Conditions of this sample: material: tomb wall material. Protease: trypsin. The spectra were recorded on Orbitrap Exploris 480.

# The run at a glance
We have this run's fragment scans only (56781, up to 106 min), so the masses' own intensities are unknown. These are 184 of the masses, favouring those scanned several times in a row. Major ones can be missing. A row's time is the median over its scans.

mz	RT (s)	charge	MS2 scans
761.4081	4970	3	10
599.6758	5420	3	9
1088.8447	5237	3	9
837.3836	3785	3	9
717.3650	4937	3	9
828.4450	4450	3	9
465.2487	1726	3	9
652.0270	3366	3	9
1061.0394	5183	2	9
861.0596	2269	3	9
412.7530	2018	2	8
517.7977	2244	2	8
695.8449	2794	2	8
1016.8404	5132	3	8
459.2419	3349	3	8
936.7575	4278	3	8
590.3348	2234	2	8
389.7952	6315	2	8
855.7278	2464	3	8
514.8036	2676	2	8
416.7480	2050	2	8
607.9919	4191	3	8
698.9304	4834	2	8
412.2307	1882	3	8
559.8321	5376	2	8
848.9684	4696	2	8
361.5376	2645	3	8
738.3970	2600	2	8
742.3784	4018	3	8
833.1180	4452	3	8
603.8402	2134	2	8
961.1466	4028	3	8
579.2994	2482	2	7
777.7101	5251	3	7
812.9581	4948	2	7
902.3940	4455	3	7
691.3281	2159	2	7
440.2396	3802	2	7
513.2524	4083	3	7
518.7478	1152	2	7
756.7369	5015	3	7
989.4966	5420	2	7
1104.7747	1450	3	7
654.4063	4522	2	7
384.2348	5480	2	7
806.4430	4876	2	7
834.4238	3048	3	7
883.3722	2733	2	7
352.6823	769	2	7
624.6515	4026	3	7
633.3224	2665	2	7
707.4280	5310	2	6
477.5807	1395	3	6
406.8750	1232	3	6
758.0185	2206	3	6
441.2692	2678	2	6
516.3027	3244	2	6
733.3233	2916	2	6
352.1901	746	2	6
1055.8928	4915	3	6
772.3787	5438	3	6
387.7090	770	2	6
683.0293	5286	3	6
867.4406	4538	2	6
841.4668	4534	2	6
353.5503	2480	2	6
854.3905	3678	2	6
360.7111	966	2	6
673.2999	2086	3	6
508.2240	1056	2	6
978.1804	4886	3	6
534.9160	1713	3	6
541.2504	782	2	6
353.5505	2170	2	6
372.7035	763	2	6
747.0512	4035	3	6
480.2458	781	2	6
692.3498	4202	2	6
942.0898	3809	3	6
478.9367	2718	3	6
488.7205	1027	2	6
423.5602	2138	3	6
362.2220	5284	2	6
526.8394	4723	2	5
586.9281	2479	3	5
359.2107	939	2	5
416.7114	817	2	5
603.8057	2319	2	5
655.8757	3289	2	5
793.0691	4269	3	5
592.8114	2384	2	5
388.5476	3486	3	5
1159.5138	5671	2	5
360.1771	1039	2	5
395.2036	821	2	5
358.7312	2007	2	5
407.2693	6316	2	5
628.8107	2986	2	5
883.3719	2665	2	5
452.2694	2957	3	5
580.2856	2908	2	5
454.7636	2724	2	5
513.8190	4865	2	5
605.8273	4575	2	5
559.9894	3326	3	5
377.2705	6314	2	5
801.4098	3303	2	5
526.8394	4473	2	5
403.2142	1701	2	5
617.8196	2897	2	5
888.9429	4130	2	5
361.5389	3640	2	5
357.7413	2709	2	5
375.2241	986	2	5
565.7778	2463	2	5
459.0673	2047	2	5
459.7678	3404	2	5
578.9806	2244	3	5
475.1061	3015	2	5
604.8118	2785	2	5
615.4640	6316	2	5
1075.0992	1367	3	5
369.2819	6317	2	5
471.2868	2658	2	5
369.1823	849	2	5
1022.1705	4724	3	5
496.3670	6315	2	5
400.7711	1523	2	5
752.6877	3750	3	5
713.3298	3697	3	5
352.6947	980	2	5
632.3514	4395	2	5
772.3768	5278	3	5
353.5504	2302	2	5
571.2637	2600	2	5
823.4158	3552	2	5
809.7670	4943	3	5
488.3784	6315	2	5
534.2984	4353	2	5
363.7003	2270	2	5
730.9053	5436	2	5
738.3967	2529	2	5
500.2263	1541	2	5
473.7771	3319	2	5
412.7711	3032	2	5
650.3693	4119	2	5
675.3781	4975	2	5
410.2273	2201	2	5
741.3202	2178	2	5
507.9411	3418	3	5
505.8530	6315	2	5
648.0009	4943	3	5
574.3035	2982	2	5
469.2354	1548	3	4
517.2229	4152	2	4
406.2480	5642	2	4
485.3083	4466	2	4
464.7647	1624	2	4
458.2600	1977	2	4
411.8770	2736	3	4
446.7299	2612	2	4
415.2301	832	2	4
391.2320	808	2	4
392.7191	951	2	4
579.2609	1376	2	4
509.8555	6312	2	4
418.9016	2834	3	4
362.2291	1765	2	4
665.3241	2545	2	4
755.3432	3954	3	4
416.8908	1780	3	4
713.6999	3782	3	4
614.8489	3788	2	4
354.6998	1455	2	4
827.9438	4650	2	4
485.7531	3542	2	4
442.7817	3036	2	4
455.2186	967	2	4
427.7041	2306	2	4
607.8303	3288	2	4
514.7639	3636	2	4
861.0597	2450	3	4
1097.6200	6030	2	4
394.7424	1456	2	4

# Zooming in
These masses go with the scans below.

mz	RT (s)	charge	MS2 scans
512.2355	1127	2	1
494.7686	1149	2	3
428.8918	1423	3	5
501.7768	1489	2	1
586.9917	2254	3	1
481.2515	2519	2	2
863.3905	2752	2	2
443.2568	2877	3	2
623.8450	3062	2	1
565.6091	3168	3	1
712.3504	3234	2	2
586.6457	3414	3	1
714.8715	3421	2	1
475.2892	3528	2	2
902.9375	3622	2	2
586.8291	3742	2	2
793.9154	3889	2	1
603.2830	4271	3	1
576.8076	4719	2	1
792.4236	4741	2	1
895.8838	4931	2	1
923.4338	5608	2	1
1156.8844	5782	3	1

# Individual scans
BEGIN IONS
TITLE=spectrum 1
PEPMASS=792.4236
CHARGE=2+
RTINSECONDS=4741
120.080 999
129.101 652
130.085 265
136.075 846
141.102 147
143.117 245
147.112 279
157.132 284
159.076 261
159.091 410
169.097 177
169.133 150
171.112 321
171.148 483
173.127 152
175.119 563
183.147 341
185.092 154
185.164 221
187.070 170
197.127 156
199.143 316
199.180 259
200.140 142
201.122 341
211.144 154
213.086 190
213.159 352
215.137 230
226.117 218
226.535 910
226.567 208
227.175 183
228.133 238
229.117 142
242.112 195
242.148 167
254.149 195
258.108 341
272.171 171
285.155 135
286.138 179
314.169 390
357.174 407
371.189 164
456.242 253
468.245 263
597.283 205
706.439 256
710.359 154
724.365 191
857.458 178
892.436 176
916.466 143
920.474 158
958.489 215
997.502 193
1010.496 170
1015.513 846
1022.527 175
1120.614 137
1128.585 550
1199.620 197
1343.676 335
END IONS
Candidate: VVDAAIGTFIEYGTK (prob. 0.99)
Annotation: 147.11 is y1 | 468.25 is y4 | 597.28 is y5 | 958.49 is y8 | 1128.59 is y10 | 1199.62 is y11 | 199.14 is b2 | 314.17 is b3 | 456.24 is b5 | 129.10 is y1-H2O | 130.09 is y1-NH3 | 171.15 is a2 | 242.15 is internal-AIG | 258.11 is internal-DAA | 286.14 is internal-VDA | 357.17 is internal-VDAA | 371.19 is internal-DAAI | 120.08 is imm F | 136.08 is imm Y

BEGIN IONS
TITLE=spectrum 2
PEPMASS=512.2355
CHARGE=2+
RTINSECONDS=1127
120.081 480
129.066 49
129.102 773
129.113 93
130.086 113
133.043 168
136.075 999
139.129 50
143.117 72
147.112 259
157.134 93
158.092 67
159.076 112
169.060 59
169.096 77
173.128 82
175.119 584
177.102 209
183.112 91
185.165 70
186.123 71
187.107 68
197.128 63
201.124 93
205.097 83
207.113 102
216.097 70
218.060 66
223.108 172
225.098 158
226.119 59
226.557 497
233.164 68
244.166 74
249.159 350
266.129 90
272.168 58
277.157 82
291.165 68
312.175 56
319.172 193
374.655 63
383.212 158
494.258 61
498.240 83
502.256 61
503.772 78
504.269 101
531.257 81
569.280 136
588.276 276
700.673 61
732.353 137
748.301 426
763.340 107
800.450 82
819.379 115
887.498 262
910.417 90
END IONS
Candidate: GFSYADAHR (prob. 0.99)
Annotation: 175.12 is y1 | 312.18 is y2 | 383.21 is y3 | 498.24 is y4 | 569.28 is y5 | 732.35 is y6 | 819.38 is y7 | 205.10 is b2 | 158.09 is y1-NH3 | 177.10 is a2 | 120.08 is imm F | 129.11 is imm R | 136.08 is imm Y

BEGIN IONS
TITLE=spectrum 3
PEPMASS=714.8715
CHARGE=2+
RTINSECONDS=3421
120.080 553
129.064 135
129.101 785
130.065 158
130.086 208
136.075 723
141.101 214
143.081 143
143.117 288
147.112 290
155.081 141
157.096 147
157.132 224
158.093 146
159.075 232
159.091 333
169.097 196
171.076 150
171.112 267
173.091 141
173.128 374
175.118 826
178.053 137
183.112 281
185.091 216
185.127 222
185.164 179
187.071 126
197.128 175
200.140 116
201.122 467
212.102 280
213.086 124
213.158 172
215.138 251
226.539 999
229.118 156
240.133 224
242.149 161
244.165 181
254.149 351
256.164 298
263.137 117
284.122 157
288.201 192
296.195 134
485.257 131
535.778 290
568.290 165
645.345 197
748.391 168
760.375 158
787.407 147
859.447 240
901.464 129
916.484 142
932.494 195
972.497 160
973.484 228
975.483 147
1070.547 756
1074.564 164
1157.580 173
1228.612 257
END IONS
Candidate: VTASPNVDLDELR (prob. 0.99)
Annotation: 175.12 is y1 | 288.20 is y2 | 645.35 is y5 | 760.38 is y6 | 859.45 is y7 | 973.48 is y8 | 1070.55 is y9 | 535.78 is y9²⁺ | 1157.58 is y10 | 1228.61 is y11 | 201.12 is b2 | 158.09 is y1-NH3 | 183.11 is b2-H2O | 254.15 is b3-H2O | 173.13 is a2 | 244.17 is a3

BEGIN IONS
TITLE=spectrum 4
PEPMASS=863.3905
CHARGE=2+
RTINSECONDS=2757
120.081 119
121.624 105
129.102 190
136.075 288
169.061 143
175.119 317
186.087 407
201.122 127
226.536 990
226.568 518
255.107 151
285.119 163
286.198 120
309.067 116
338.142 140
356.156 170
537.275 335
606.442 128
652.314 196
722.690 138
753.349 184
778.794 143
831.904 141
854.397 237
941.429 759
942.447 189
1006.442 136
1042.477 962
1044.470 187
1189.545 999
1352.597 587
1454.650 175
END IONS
Candidate: ANSTYFTSTTDYAGAR (prob. 0.99)
Annotation: 175.12 is y1 | 537.28 is y5 | 753.35 is y7 | 854.40 is y8 | 941.43 is y9 | 1042.48 is y10 | 1189.55 is y11 | 1352.60 is y12 | 186.09 is b2 | 169.06 is b2-NH3 | 255.11 is b3-H2O | 356.16 is b4-H2O | 120.08 is imm F | 136.08 is imm Y

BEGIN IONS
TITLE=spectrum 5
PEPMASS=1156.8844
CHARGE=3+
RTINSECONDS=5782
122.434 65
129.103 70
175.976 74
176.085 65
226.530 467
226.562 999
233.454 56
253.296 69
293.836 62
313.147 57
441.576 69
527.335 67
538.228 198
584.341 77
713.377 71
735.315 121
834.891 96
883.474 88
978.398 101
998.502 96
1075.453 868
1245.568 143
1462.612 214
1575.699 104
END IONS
Candidate: EAVGKVEGLDPNDIDDLLLGC[Carbamidomethyl]GLPGGESGNNMGR (prob. 0.90)
Annotation: 735.32 is y7 | 978.40 is y10 | 1075.45 is y11 | 538.23 is y11²⁺ | 1245.57 is y13 | 1462.61 is y15 | 1575.70 is y16 | 584.34 is b6 | 713.38 is b7 | 883.47 is b9 | 998.50 is b10

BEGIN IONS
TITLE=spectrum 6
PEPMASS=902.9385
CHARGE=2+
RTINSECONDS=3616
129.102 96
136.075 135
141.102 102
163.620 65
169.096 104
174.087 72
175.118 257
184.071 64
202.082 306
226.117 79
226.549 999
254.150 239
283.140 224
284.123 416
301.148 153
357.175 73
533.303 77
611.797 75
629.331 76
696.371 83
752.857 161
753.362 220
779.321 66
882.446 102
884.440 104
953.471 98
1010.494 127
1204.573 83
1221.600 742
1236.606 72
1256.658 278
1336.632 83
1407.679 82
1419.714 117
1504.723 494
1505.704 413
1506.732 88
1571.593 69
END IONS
Candidate: NSVPADPNGAWYTSGIR (prob. 0.99)
Annotation: 175.12 is y1 | 533.30 is y5 | 696.37 is y6 | 882.45 is y7 | 953.47 is y8 | 1010.49 is y9 | 1221.60 is y11 | 1336.63 is y12 | 1407.68 is y13 | 1504.72 is y14 | 752.86 is y14²⁺ | 202.08 is b2 | 301.15 is b3 | 1204.57 is y11-NH3 | 184.07 is b2-H2O | 283.14 is b3-H2O | 284.12 is b3-NH3 | 174.09 is a2 | 141.10 is internal-PA-CO | 169.10 is internal-PA | 136.08 is imm Y | 753.36 is y14²⁺ isotope

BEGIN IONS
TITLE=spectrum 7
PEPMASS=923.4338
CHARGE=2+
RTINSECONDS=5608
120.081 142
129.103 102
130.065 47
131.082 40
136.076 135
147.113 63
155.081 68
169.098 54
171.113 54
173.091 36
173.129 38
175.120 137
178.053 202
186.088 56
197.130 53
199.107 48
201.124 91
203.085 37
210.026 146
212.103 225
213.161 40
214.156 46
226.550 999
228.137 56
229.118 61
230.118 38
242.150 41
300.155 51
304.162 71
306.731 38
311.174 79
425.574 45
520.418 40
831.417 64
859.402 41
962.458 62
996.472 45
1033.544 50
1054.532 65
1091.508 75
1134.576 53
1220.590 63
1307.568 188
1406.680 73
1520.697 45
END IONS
Candidate: DIPNVSEEMLADLDER (prob. 0.99)
Annotation: 175.12 is y1 | 304.16 is y2 | 831.42 is y7 | 962.46 is y8 | 1091.51 is y9 | 1307.57 is y11 | 1520.70 is y13 | 229.12 is b2 | 201.12 is a2

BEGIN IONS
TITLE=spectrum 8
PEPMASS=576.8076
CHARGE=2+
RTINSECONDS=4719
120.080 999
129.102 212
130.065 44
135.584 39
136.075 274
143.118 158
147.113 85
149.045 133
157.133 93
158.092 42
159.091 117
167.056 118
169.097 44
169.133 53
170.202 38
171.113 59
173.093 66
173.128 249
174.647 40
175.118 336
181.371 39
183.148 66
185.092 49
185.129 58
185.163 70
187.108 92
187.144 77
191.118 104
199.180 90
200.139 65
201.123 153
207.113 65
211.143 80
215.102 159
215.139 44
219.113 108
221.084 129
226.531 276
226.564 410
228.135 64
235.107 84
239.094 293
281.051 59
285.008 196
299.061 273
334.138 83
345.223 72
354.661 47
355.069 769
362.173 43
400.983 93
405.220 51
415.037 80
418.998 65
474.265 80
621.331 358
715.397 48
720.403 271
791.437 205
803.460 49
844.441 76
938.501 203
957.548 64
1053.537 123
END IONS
Candidate: VDFAVFEVAR (prob. 0.99)
Annotation: 175.12 is y1 | 345.22 is y3 | 474.27 is y4 | 621.33 is y5 | 720.40 is y6 | 791.44 is y7 | 938.50 is y8 | 1053.54 is y9 | 215.10 is b2 | 362.17 is b3 | 158.09 is y1-NH3 | 187.11 is a2 | 334.14 is internal-DFA | 120.08 is imm F

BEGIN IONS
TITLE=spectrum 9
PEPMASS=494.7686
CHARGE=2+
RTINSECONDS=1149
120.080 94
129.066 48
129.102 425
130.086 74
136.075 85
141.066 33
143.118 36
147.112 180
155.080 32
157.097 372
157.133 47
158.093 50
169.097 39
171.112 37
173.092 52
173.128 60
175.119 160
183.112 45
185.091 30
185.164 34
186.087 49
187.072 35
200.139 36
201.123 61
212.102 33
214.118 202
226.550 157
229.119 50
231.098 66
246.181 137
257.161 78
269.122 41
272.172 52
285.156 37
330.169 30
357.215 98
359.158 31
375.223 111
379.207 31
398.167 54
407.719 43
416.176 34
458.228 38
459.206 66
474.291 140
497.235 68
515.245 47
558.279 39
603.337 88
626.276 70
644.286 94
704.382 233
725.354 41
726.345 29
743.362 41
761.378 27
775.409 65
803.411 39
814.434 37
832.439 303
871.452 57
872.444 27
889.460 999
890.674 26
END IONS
Candidate: VGGATEVEVK (prob. 0.99)
Annotation: 147.11 is y1 | 246.18 is y2 | 375.22 is y3 | 474.29 is y4 | 603.34 is y5 | 704.38 is y6 | 775.41 is y7 | 832.44 is y8 | 889.46 is y9 | 157.10 is b2 | 214.12 is b3 | 285.16 is b4 | 515.25 is b6 | 743.36 is b8 | 130.09 is y1-NH3 | 357.22 is y3-H2O | 379.21 is y7-H2O²⁺ | 814.43 is y8-H2O | 407.72 is y8-H2O²⁺ | 871.45 is y9-H2O | 872.44 is y9-NH3 | 497.24 is b6-H2O | 725.35 is b8-H2O | 129.10 is a2 | 257.16 is a4 | 129.07 is internal-GA | 155.08 is internal-AT-H2O | 173.09 is internal-AT | 186.09 is internal-GGA | 201.12 is internal-EV-CO | 229.12 is internal-EV | 231.10 is internal-TE | 359.16 is internal-GATE | 459.21 is internal-TEVE

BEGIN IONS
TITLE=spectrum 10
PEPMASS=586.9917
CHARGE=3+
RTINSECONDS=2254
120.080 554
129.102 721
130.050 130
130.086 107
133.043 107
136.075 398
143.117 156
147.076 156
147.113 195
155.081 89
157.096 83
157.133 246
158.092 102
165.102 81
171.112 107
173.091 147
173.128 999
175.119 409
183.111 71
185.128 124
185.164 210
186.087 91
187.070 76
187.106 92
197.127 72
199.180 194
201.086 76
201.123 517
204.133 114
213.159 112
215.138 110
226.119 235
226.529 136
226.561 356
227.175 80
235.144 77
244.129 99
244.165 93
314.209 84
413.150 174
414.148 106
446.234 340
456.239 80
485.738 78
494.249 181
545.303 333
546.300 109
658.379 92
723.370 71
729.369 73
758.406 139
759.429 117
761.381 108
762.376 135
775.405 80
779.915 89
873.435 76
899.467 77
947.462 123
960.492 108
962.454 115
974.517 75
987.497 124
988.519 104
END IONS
Candidate: TVIIDKDNTTIVGGQGK (prob. 0.99)
Annotation: 147.11 is y1 | 204.13 is y2 | 446.23 is y5 | 545.30 is y6 | 658.38 is y7 | 759.43 is y8 | 974.52 is y10 | 723.37 is y14²⁺ | 779.92 is y15²⁺ | 201.12 is b2 | 314.21 is b3 | 899.47 is b8 | 129.10 is y1-H2O | 130.09 is y1-NH3 | 187.11 is y2-NH3 | 183.11 is b2-H2O | 173.13 is a2

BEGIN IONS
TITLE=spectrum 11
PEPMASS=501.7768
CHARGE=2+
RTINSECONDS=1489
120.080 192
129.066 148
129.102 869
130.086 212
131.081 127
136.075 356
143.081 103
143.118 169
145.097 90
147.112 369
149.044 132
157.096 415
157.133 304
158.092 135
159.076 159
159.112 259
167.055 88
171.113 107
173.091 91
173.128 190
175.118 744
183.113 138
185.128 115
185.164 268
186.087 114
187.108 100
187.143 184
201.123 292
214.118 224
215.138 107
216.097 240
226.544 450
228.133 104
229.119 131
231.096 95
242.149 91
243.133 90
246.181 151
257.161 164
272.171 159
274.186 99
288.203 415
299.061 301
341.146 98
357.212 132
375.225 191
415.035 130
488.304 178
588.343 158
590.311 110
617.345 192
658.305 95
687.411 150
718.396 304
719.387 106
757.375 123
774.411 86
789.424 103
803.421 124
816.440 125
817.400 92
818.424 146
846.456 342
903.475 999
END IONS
Compared with scan 9, this peptide measures about 14.02 Da heavier. Recurring here: scan 9's b2, b3, y1, y2 and y3. Moved by the same mass: that scan's b8 to 757.38, y5 to 617.35, y6 to 718.40, y7 to 789.42, y8 to 846.46.
Candidate: VGGATE[Methyl]VEVK (prob. 0.60); else VGGATEVE[Methyl]VK (prob. 0.10); else something unlisted (prob. 0.30)
These differ only in where the modification sits.
Annotation (best match): 147.11 is y1 | 246.18 is y2 | 375.23 is y3 | 617.35 is y5 | 718.40 is y6 | 789.42 is y7 | 846.46 is y8 | 903.48 is y9 | 157.10 is b2 | 214.12 is b3 | 757.38 is b8 | 130.09 is y1-NH3 | 357.21 is y3-H2O | 129.10 is a2 | 186.09 is internal-GGA

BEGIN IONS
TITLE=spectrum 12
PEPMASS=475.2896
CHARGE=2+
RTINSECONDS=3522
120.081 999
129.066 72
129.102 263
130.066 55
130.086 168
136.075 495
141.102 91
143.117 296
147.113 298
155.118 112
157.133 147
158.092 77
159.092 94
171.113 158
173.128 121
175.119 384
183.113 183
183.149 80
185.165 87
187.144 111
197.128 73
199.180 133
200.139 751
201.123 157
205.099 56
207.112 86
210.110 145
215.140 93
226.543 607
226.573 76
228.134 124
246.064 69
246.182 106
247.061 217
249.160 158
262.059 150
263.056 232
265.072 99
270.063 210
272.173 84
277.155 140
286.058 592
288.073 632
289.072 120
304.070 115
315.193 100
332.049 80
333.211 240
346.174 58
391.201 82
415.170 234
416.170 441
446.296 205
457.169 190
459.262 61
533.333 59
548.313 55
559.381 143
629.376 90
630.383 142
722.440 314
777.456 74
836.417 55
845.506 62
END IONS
Candidate: NLYIISVK (prob. 0.90)
Annotation: 147.11 is y1 | 246.18 is y2 | 333.21 is y3 | 446.30 is y4 | 559.38 is y5 | 722.44 is y6 | 228.13 is b2 | 391.20 is b3 | 129.10 is y1-H2O | 130.09 is y1-NH3 | 215.14 is y4-NH3²⁺ | 200.14 is a2 | 136.08 is imm Y

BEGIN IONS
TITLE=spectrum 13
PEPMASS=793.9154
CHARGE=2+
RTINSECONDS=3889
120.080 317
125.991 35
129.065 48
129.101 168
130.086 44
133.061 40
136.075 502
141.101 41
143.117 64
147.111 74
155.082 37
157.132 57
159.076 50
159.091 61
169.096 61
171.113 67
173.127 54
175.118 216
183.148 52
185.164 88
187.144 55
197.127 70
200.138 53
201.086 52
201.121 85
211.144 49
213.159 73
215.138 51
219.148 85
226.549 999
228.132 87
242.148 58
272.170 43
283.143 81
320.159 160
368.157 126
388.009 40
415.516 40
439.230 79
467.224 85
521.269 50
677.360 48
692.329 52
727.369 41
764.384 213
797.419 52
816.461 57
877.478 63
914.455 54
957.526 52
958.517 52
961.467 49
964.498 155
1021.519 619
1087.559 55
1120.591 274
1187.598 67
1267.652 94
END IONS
Candidate: VGYFVGSLSSTSINR (prob. 0.99)
Annotation: 175.12 is y1 | 677.36 is y6 | 764.38 is y7 | 877.48 is y8 | 964.50 is y9 | 1021.52 is y10 | 1120.59 is y11 | 1267.65 is y12 | 320.16 is b3 | 467.22 is b4 | 692.33 is b7-H2O | 129.10 is a2 | 439.23 is a4 | 173.13 is internal-SL-CO | 200.14 is internal-IN-CO | 201.12 is internal-SL | 228.13 is internal-IN | 368.16 is internal-GYF | 120.08 is imm F | 136.08 is imm Y

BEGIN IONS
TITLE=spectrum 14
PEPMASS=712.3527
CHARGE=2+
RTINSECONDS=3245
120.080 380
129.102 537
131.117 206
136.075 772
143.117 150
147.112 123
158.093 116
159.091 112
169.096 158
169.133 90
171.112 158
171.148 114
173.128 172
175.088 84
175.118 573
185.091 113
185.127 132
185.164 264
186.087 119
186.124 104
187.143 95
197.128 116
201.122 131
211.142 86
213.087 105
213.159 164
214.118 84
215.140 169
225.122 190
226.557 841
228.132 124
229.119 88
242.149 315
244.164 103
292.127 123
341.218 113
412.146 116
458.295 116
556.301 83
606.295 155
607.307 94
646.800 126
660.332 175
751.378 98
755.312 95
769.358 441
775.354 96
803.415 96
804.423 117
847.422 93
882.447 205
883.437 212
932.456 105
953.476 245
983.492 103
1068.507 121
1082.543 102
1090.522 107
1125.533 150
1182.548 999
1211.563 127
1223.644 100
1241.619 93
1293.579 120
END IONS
Candidate: IQGGDAIYASSWR (prob. 0.99)
Annotation: 175.12 is y1 | 606.30 is y5 | 769.36 is y6 | 882.45 is y7 | 953.48 is y8 | 1068.51 is y9 | 1125.53 is y10 | 1182.55 is y11 | 242.15 is b2 | 158.09 is y1-NH3 | 1293.58 is y12-NH3 | 646.80 is y12-H2O²⁺ | 225.12 is b2-NH3 | 136.08 is imm Y | 159.09 is imm W

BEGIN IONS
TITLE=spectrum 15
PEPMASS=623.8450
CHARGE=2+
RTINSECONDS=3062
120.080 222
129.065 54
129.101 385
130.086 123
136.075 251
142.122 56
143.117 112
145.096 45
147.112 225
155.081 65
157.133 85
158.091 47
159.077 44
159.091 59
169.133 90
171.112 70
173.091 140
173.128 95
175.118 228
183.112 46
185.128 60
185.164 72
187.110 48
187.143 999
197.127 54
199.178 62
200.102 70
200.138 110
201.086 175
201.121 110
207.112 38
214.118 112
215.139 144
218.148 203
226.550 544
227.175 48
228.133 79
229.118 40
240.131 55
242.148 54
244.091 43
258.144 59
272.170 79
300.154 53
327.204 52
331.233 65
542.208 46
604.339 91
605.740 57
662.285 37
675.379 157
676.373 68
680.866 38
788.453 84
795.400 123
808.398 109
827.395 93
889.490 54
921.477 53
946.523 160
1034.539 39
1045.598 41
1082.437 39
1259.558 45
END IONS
Candidate: AEVGTLATSLAGR isolated at M+1 (prob. 0.95); else LGEGTIAITASGR isolated at M+1 (prob. 0.05)
Another sequence also explains some of the peaks.
Annotation (best match): 175.12 is y1 | 604.34 is y6 | 675.38 is y7 | 788.45 is y8 | 946.52 is y10 | 1045.60 is y11 | 201.09 is b2 | 300.15 is b3 | 158.09 is y1-NH3 | 173.09 is a2

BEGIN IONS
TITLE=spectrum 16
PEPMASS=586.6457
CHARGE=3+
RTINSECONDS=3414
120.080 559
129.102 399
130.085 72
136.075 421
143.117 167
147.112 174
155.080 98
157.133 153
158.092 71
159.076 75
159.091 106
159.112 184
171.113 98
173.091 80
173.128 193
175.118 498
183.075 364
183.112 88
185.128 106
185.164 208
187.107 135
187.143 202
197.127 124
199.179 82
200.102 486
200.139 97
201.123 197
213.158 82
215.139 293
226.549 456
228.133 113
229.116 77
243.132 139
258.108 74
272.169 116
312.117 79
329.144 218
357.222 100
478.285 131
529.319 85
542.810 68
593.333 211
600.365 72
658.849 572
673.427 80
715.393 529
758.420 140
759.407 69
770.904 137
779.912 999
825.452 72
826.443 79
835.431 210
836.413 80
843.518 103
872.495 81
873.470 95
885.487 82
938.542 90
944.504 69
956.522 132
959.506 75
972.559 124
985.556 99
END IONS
Candidate: AQEIMTELEIAPTRR (prob. 0.99)
Annotation: 175.12 is y1 | 529.32 is y4 | 357.22 is y6²⁺ | 478.29 is y8²⁺ | 542.81 is y9²⁺ | 593.33 is y10²⁺ | 658.85 is y11²⁺ | 715.39 is y12²⁺ | 779.91 is y13²⁺ | 200.10 is b2 | 329.14 is b3 | 158.09 is y1-NH3 | 825.45 is y7-NH3 | 938.54 is y8-NH3 | 770.90 is y13-H2O²⁺ | 835.43 is y14-NH3²⁺ | 183.08 is b2-NH3 | 312.12 is b3-NH3 | 157.13 is internal-IA-CO | 185.13 is internal-IA | 215.14 is internal-EI-CO | 243.13 is internal-EI | 258.11 is internal-QE

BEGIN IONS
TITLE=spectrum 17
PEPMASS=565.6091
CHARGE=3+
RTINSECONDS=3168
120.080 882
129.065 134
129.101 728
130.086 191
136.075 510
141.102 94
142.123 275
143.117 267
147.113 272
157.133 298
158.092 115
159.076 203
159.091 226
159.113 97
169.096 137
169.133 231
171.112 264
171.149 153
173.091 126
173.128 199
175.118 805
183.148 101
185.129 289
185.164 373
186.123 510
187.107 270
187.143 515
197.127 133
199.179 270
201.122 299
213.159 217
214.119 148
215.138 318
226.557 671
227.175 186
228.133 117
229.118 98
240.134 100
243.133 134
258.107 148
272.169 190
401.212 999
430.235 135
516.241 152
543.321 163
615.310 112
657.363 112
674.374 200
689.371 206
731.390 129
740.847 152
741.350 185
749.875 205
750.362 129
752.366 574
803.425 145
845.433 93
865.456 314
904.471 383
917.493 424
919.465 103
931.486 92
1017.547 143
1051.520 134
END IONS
Candidate: LTGDEQWIHVDPER (prob. 0.99)
Annotation: 175.12 is y1 | 401.21 is y3 | 516.24 is y4 | 615.31 is y5 | 752.37 is y6 | 865.46 is y7 | 1051.52 is y8 | 740.85 is y12²⁺ | 215.14 is b2 | 158.09 is y1-NH3 | 197.13 is b2-H2O | 187.14 is a2 | 159.09 is imm W | 741.35 is y12²⁺ isotope

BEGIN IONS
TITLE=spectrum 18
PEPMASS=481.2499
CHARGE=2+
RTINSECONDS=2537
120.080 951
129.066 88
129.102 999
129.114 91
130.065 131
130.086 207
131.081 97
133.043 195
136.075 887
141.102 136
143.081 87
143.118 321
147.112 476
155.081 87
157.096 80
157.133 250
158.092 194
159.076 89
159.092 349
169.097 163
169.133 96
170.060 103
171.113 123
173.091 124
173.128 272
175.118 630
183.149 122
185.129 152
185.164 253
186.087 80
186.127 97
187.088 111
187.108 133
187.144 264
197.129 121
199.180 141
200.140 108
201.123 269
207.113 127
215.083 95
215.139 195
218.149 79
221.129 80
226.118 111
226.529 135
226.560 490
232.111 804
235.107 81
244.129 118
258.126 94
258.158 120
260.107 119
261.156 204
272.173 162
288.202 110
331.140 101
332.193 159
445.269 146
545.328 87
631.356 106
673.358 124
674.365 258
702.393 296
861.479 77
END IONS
Candidate: C[Carbamidomethyl]VAWLANK (prob. 0.85); else something unlisted (prob. 0.15)
Annotation: 147.11 is y1 | 261.16 is y2 | 332.19 is y3 | 631.36 is y5 | 702.39 is y6 | 260.11 is b2 | 331.14 is b3 | 129.10 is y1-H2O | 130.09 is y1-NH3 | 244.13 is y2-NH3 | 133.04 is a1 | 232.11 is a2 | 159.09 is imm W

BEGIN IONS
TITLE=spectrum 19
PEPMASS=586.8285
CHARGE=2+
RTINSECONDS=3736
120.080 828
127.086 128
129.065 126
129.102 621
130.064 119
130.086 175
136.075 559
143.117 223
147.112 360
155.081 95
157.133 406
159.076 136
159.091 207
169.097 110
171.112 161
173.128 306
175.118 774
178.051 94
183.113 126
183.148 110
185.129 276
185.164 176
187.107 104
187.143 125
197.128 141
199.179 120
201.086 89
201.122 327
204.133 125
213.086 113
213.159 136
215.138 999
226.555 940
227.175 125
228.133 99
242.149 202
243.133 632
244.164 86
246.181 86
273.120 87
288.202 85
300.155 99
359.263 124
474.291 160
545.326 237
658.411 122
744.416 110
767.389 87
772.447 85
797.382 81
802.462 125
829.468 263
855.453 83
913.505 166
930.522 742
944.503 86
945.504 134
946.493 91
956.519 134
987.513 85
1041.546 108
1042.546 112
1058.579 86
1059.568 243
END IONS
Candidate: IETGNLADLVK (prob. 0.99)
Annotation: 147.11 is y1 | 246.18 is y2 | 359.26 is y3 | 474.29 is y4 | 545.33 is y5 | 658.41 is y6 | 772.45 is y7 | 829.47 is y8 | 930.52 is y9 | 1059.57 is y10 | 243.13 is b2 | 129.10 is y1-H2O | 130.09 is y1-NH3 | 913.51 is y9-NH3 | 1041.55 is y10-H2O | 1042.55 is y10-NH3 | 215.14 is a2 | 273.12 is internal-TGN | 300.16 is internal-LAD

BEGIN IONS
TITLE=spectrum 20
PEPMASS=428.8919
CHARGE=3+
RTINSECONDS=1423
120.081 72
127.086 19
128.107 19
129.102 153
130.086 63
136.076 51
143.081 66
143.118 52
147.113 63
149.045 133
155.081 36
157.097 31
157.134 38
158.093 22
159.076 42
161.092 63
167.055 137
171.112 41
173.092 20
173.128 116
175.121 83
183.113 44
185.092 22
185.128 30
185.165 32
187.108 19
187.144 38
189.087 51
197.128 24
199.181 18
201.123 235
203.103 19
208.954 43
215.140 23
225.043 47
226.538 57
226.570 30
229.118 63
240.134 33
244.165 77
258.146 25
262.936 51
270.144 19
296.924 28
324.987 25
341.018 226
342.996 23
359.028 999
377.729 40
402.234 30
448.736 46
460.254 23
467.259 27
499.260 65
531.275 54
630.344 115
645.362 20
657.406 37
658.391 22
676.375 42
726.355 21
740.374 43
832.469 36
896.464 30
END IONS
Candidate: STVTGVE[Methyl]M[Oxidation]FRK (prob. 0.25); else STVTGVEM[Oxidation]FR[Methyl]K (prob. 0.15); else something unlisted (prob. 0.60)
These differ only in where the modification sits.
Annotation (best match): 147.11 is y1 | 740.37 is y5 | 896.46 is y7 | 448.74 is y7²⁺ | 499.26 is y8²⁺ | 189.09 is b2 | 129.10 is y1-H2O | 130.09 is y1-NH3 | 676.38 is y5-CH4SO | 832.47 is y7-CH4SO | 467.26 is y8-CH4SO²⁺ | 270.14 is b3-H2O | 161.09 is a2 | 120.08 is imm F

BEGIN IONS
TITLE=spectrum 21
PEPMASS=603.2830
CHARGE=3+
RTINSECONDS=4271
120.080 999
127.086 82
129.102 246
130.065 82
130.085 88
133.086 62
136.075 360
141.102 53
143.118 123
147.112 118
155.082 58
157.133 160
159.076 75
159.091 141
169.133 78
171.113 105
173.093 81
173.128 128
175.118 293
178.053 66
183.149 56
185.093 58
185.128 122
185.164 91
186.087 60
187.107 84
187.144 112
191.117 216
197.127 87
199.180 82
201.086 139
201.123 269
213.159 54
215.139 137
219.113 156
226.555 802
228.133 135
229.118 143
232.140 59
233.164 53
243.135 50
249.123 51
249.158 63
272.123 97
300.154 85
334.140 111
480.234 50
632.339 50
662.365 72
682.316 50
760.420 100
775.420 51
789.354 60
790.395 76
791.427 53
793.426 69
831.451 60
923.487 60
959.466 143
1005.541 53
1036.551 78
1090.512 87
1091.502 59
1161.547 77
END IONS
Candidate: FADIAEAMGIDTHGMTK (prob. 0.90)
Annotation: 147.11 is y1 | 789.35 is y7 | 959.47 is y9 | 480.23 is y9²⁺ | 1090.51 is y10 | 1161.55 is y11 | 219.11 is b2 | 334.14 is b3 | 129.10 is y1-H2O | 130.09 is y1-NH3 | 191.12 is a2 | 272.12 is internal-AEA | 300.15 is internal-ADI | 120.08 is imm F

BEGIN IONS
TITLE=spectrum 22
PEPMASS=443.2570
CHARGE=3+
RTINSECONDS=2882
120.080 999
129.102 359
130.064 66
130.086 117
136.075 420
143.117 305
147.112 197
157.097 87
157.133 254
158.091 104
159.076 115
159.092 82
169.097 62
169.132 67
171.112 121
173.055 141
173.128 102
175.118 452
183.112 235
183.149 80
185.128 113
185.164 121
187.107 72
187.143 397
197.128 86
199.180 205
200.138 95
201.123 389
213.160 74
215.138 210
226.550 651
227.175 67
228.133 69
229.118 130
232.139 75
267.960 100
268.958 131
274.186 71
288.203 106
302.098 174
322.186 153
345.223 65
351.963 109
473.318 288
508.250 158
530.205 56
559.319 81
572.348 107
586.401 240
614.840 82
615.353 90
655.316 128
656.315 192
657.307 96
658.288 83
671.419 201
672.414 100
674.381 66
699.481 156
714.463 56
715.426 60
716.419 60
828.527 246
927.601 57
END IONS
Candidate: VGDEVEIIGLRK (prob. 0.98)
Annotation: 147.11 is y1 | 473.32 is y4 | 586.40 is y5 | 699.48 is y6 | 828.53 is y7 | 927.60 is y8 | 614.84 is y11²⁺ | 157.10 is b2 | 130.09 is y1-NH3 | 200.14 is y3-NH3²⁺ | 129.10 is a2

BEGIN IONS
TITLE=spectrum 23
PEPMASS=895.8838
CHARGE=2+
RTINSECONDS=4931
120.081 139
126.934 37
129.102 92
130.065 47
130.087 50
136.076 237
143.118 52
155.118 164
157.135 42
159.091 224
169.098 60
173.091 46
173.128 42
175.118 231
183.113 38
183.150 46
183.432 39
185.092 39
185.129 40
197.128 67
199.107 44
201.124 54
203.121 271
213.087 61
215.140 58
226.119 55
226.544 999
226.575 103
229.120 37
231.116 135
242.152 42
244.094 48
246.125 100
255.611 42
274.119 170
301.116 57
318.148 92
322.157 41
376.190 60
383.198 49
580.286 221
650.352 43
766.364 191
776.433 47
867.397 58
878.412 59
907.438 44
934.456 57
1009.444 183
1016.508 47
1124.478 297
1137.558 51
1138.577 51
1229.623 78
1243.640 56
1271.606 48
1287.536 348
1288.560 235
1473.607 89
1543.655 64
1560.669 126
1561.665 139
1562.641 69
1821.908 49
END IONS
Candidate: VM[Oxidation]AWYDNEWGFSNR (prob. 0.90); else VMAW[Oxidation]YDNEWGFSNR (prob. 0.05)
These differ only in where the modification sits.
Annotation (best match): 175.12 is y1 | 376.19 is y3 | 580.29 is y5 | 766.36 is y6 | 1009.44 is y8 | 1124.48 is y9 | 1287.54 is y10 | 1473.61 is y11 | 318.15 is b3 | 183.11 is b2-CH4SO | 120.08 is imm F | 136.08 is imm Y | 159.09 is imm W

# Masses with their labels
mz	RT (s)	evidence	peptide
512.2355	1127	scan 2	GFSYADAHR
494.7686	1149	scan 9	VGGATEVEVK
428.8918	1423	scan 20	STVTGVE[Methyl]M[Oxidation]FRK (only a guess)
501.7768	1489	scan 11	VGGATE[Methyl]VEVK (uncertain)
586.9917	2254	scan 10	TVIIDKDNTTIVGGQGK
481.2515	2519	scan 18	C[Carbamidomethyl]VAWLANK
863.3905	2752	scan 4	ANSTYFTSTTDYAGAR
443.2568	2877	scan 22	VGDEVEIIGLRK
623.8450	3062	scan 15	AEVGTLATSLAGR isolated at M+1
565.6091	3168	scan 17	LTGDEQWIHVDPER
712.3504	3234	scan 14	IQGGDAIYASSWR
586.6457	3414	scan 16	AQEIMTELEIAPTRR
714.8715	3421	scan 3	VTASPNVDLDELR
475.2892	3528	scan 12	NLYIISVK
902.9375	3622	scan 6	NSVPADPNGAWYTSGIR
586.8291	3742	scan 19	IETGNLADLVK
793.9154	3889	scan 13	VGYFVGSLSSTSINR
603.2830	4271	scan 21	FADIAEAMGIDTHGMTK
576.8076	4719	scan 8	VDFAVFEVAR
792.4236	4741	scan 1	VVDAAIGTFIEYGTK
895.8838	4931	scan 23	VM[Oxidation]AWYDNEWGFSNR (site uncertain)
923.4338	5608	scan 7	DIPNVSEEMLADLDER
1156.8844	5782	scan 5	EAVGKVEGLDPNDIDDLLLGC[Carbamidomethyl]GLPGGESGNNMGR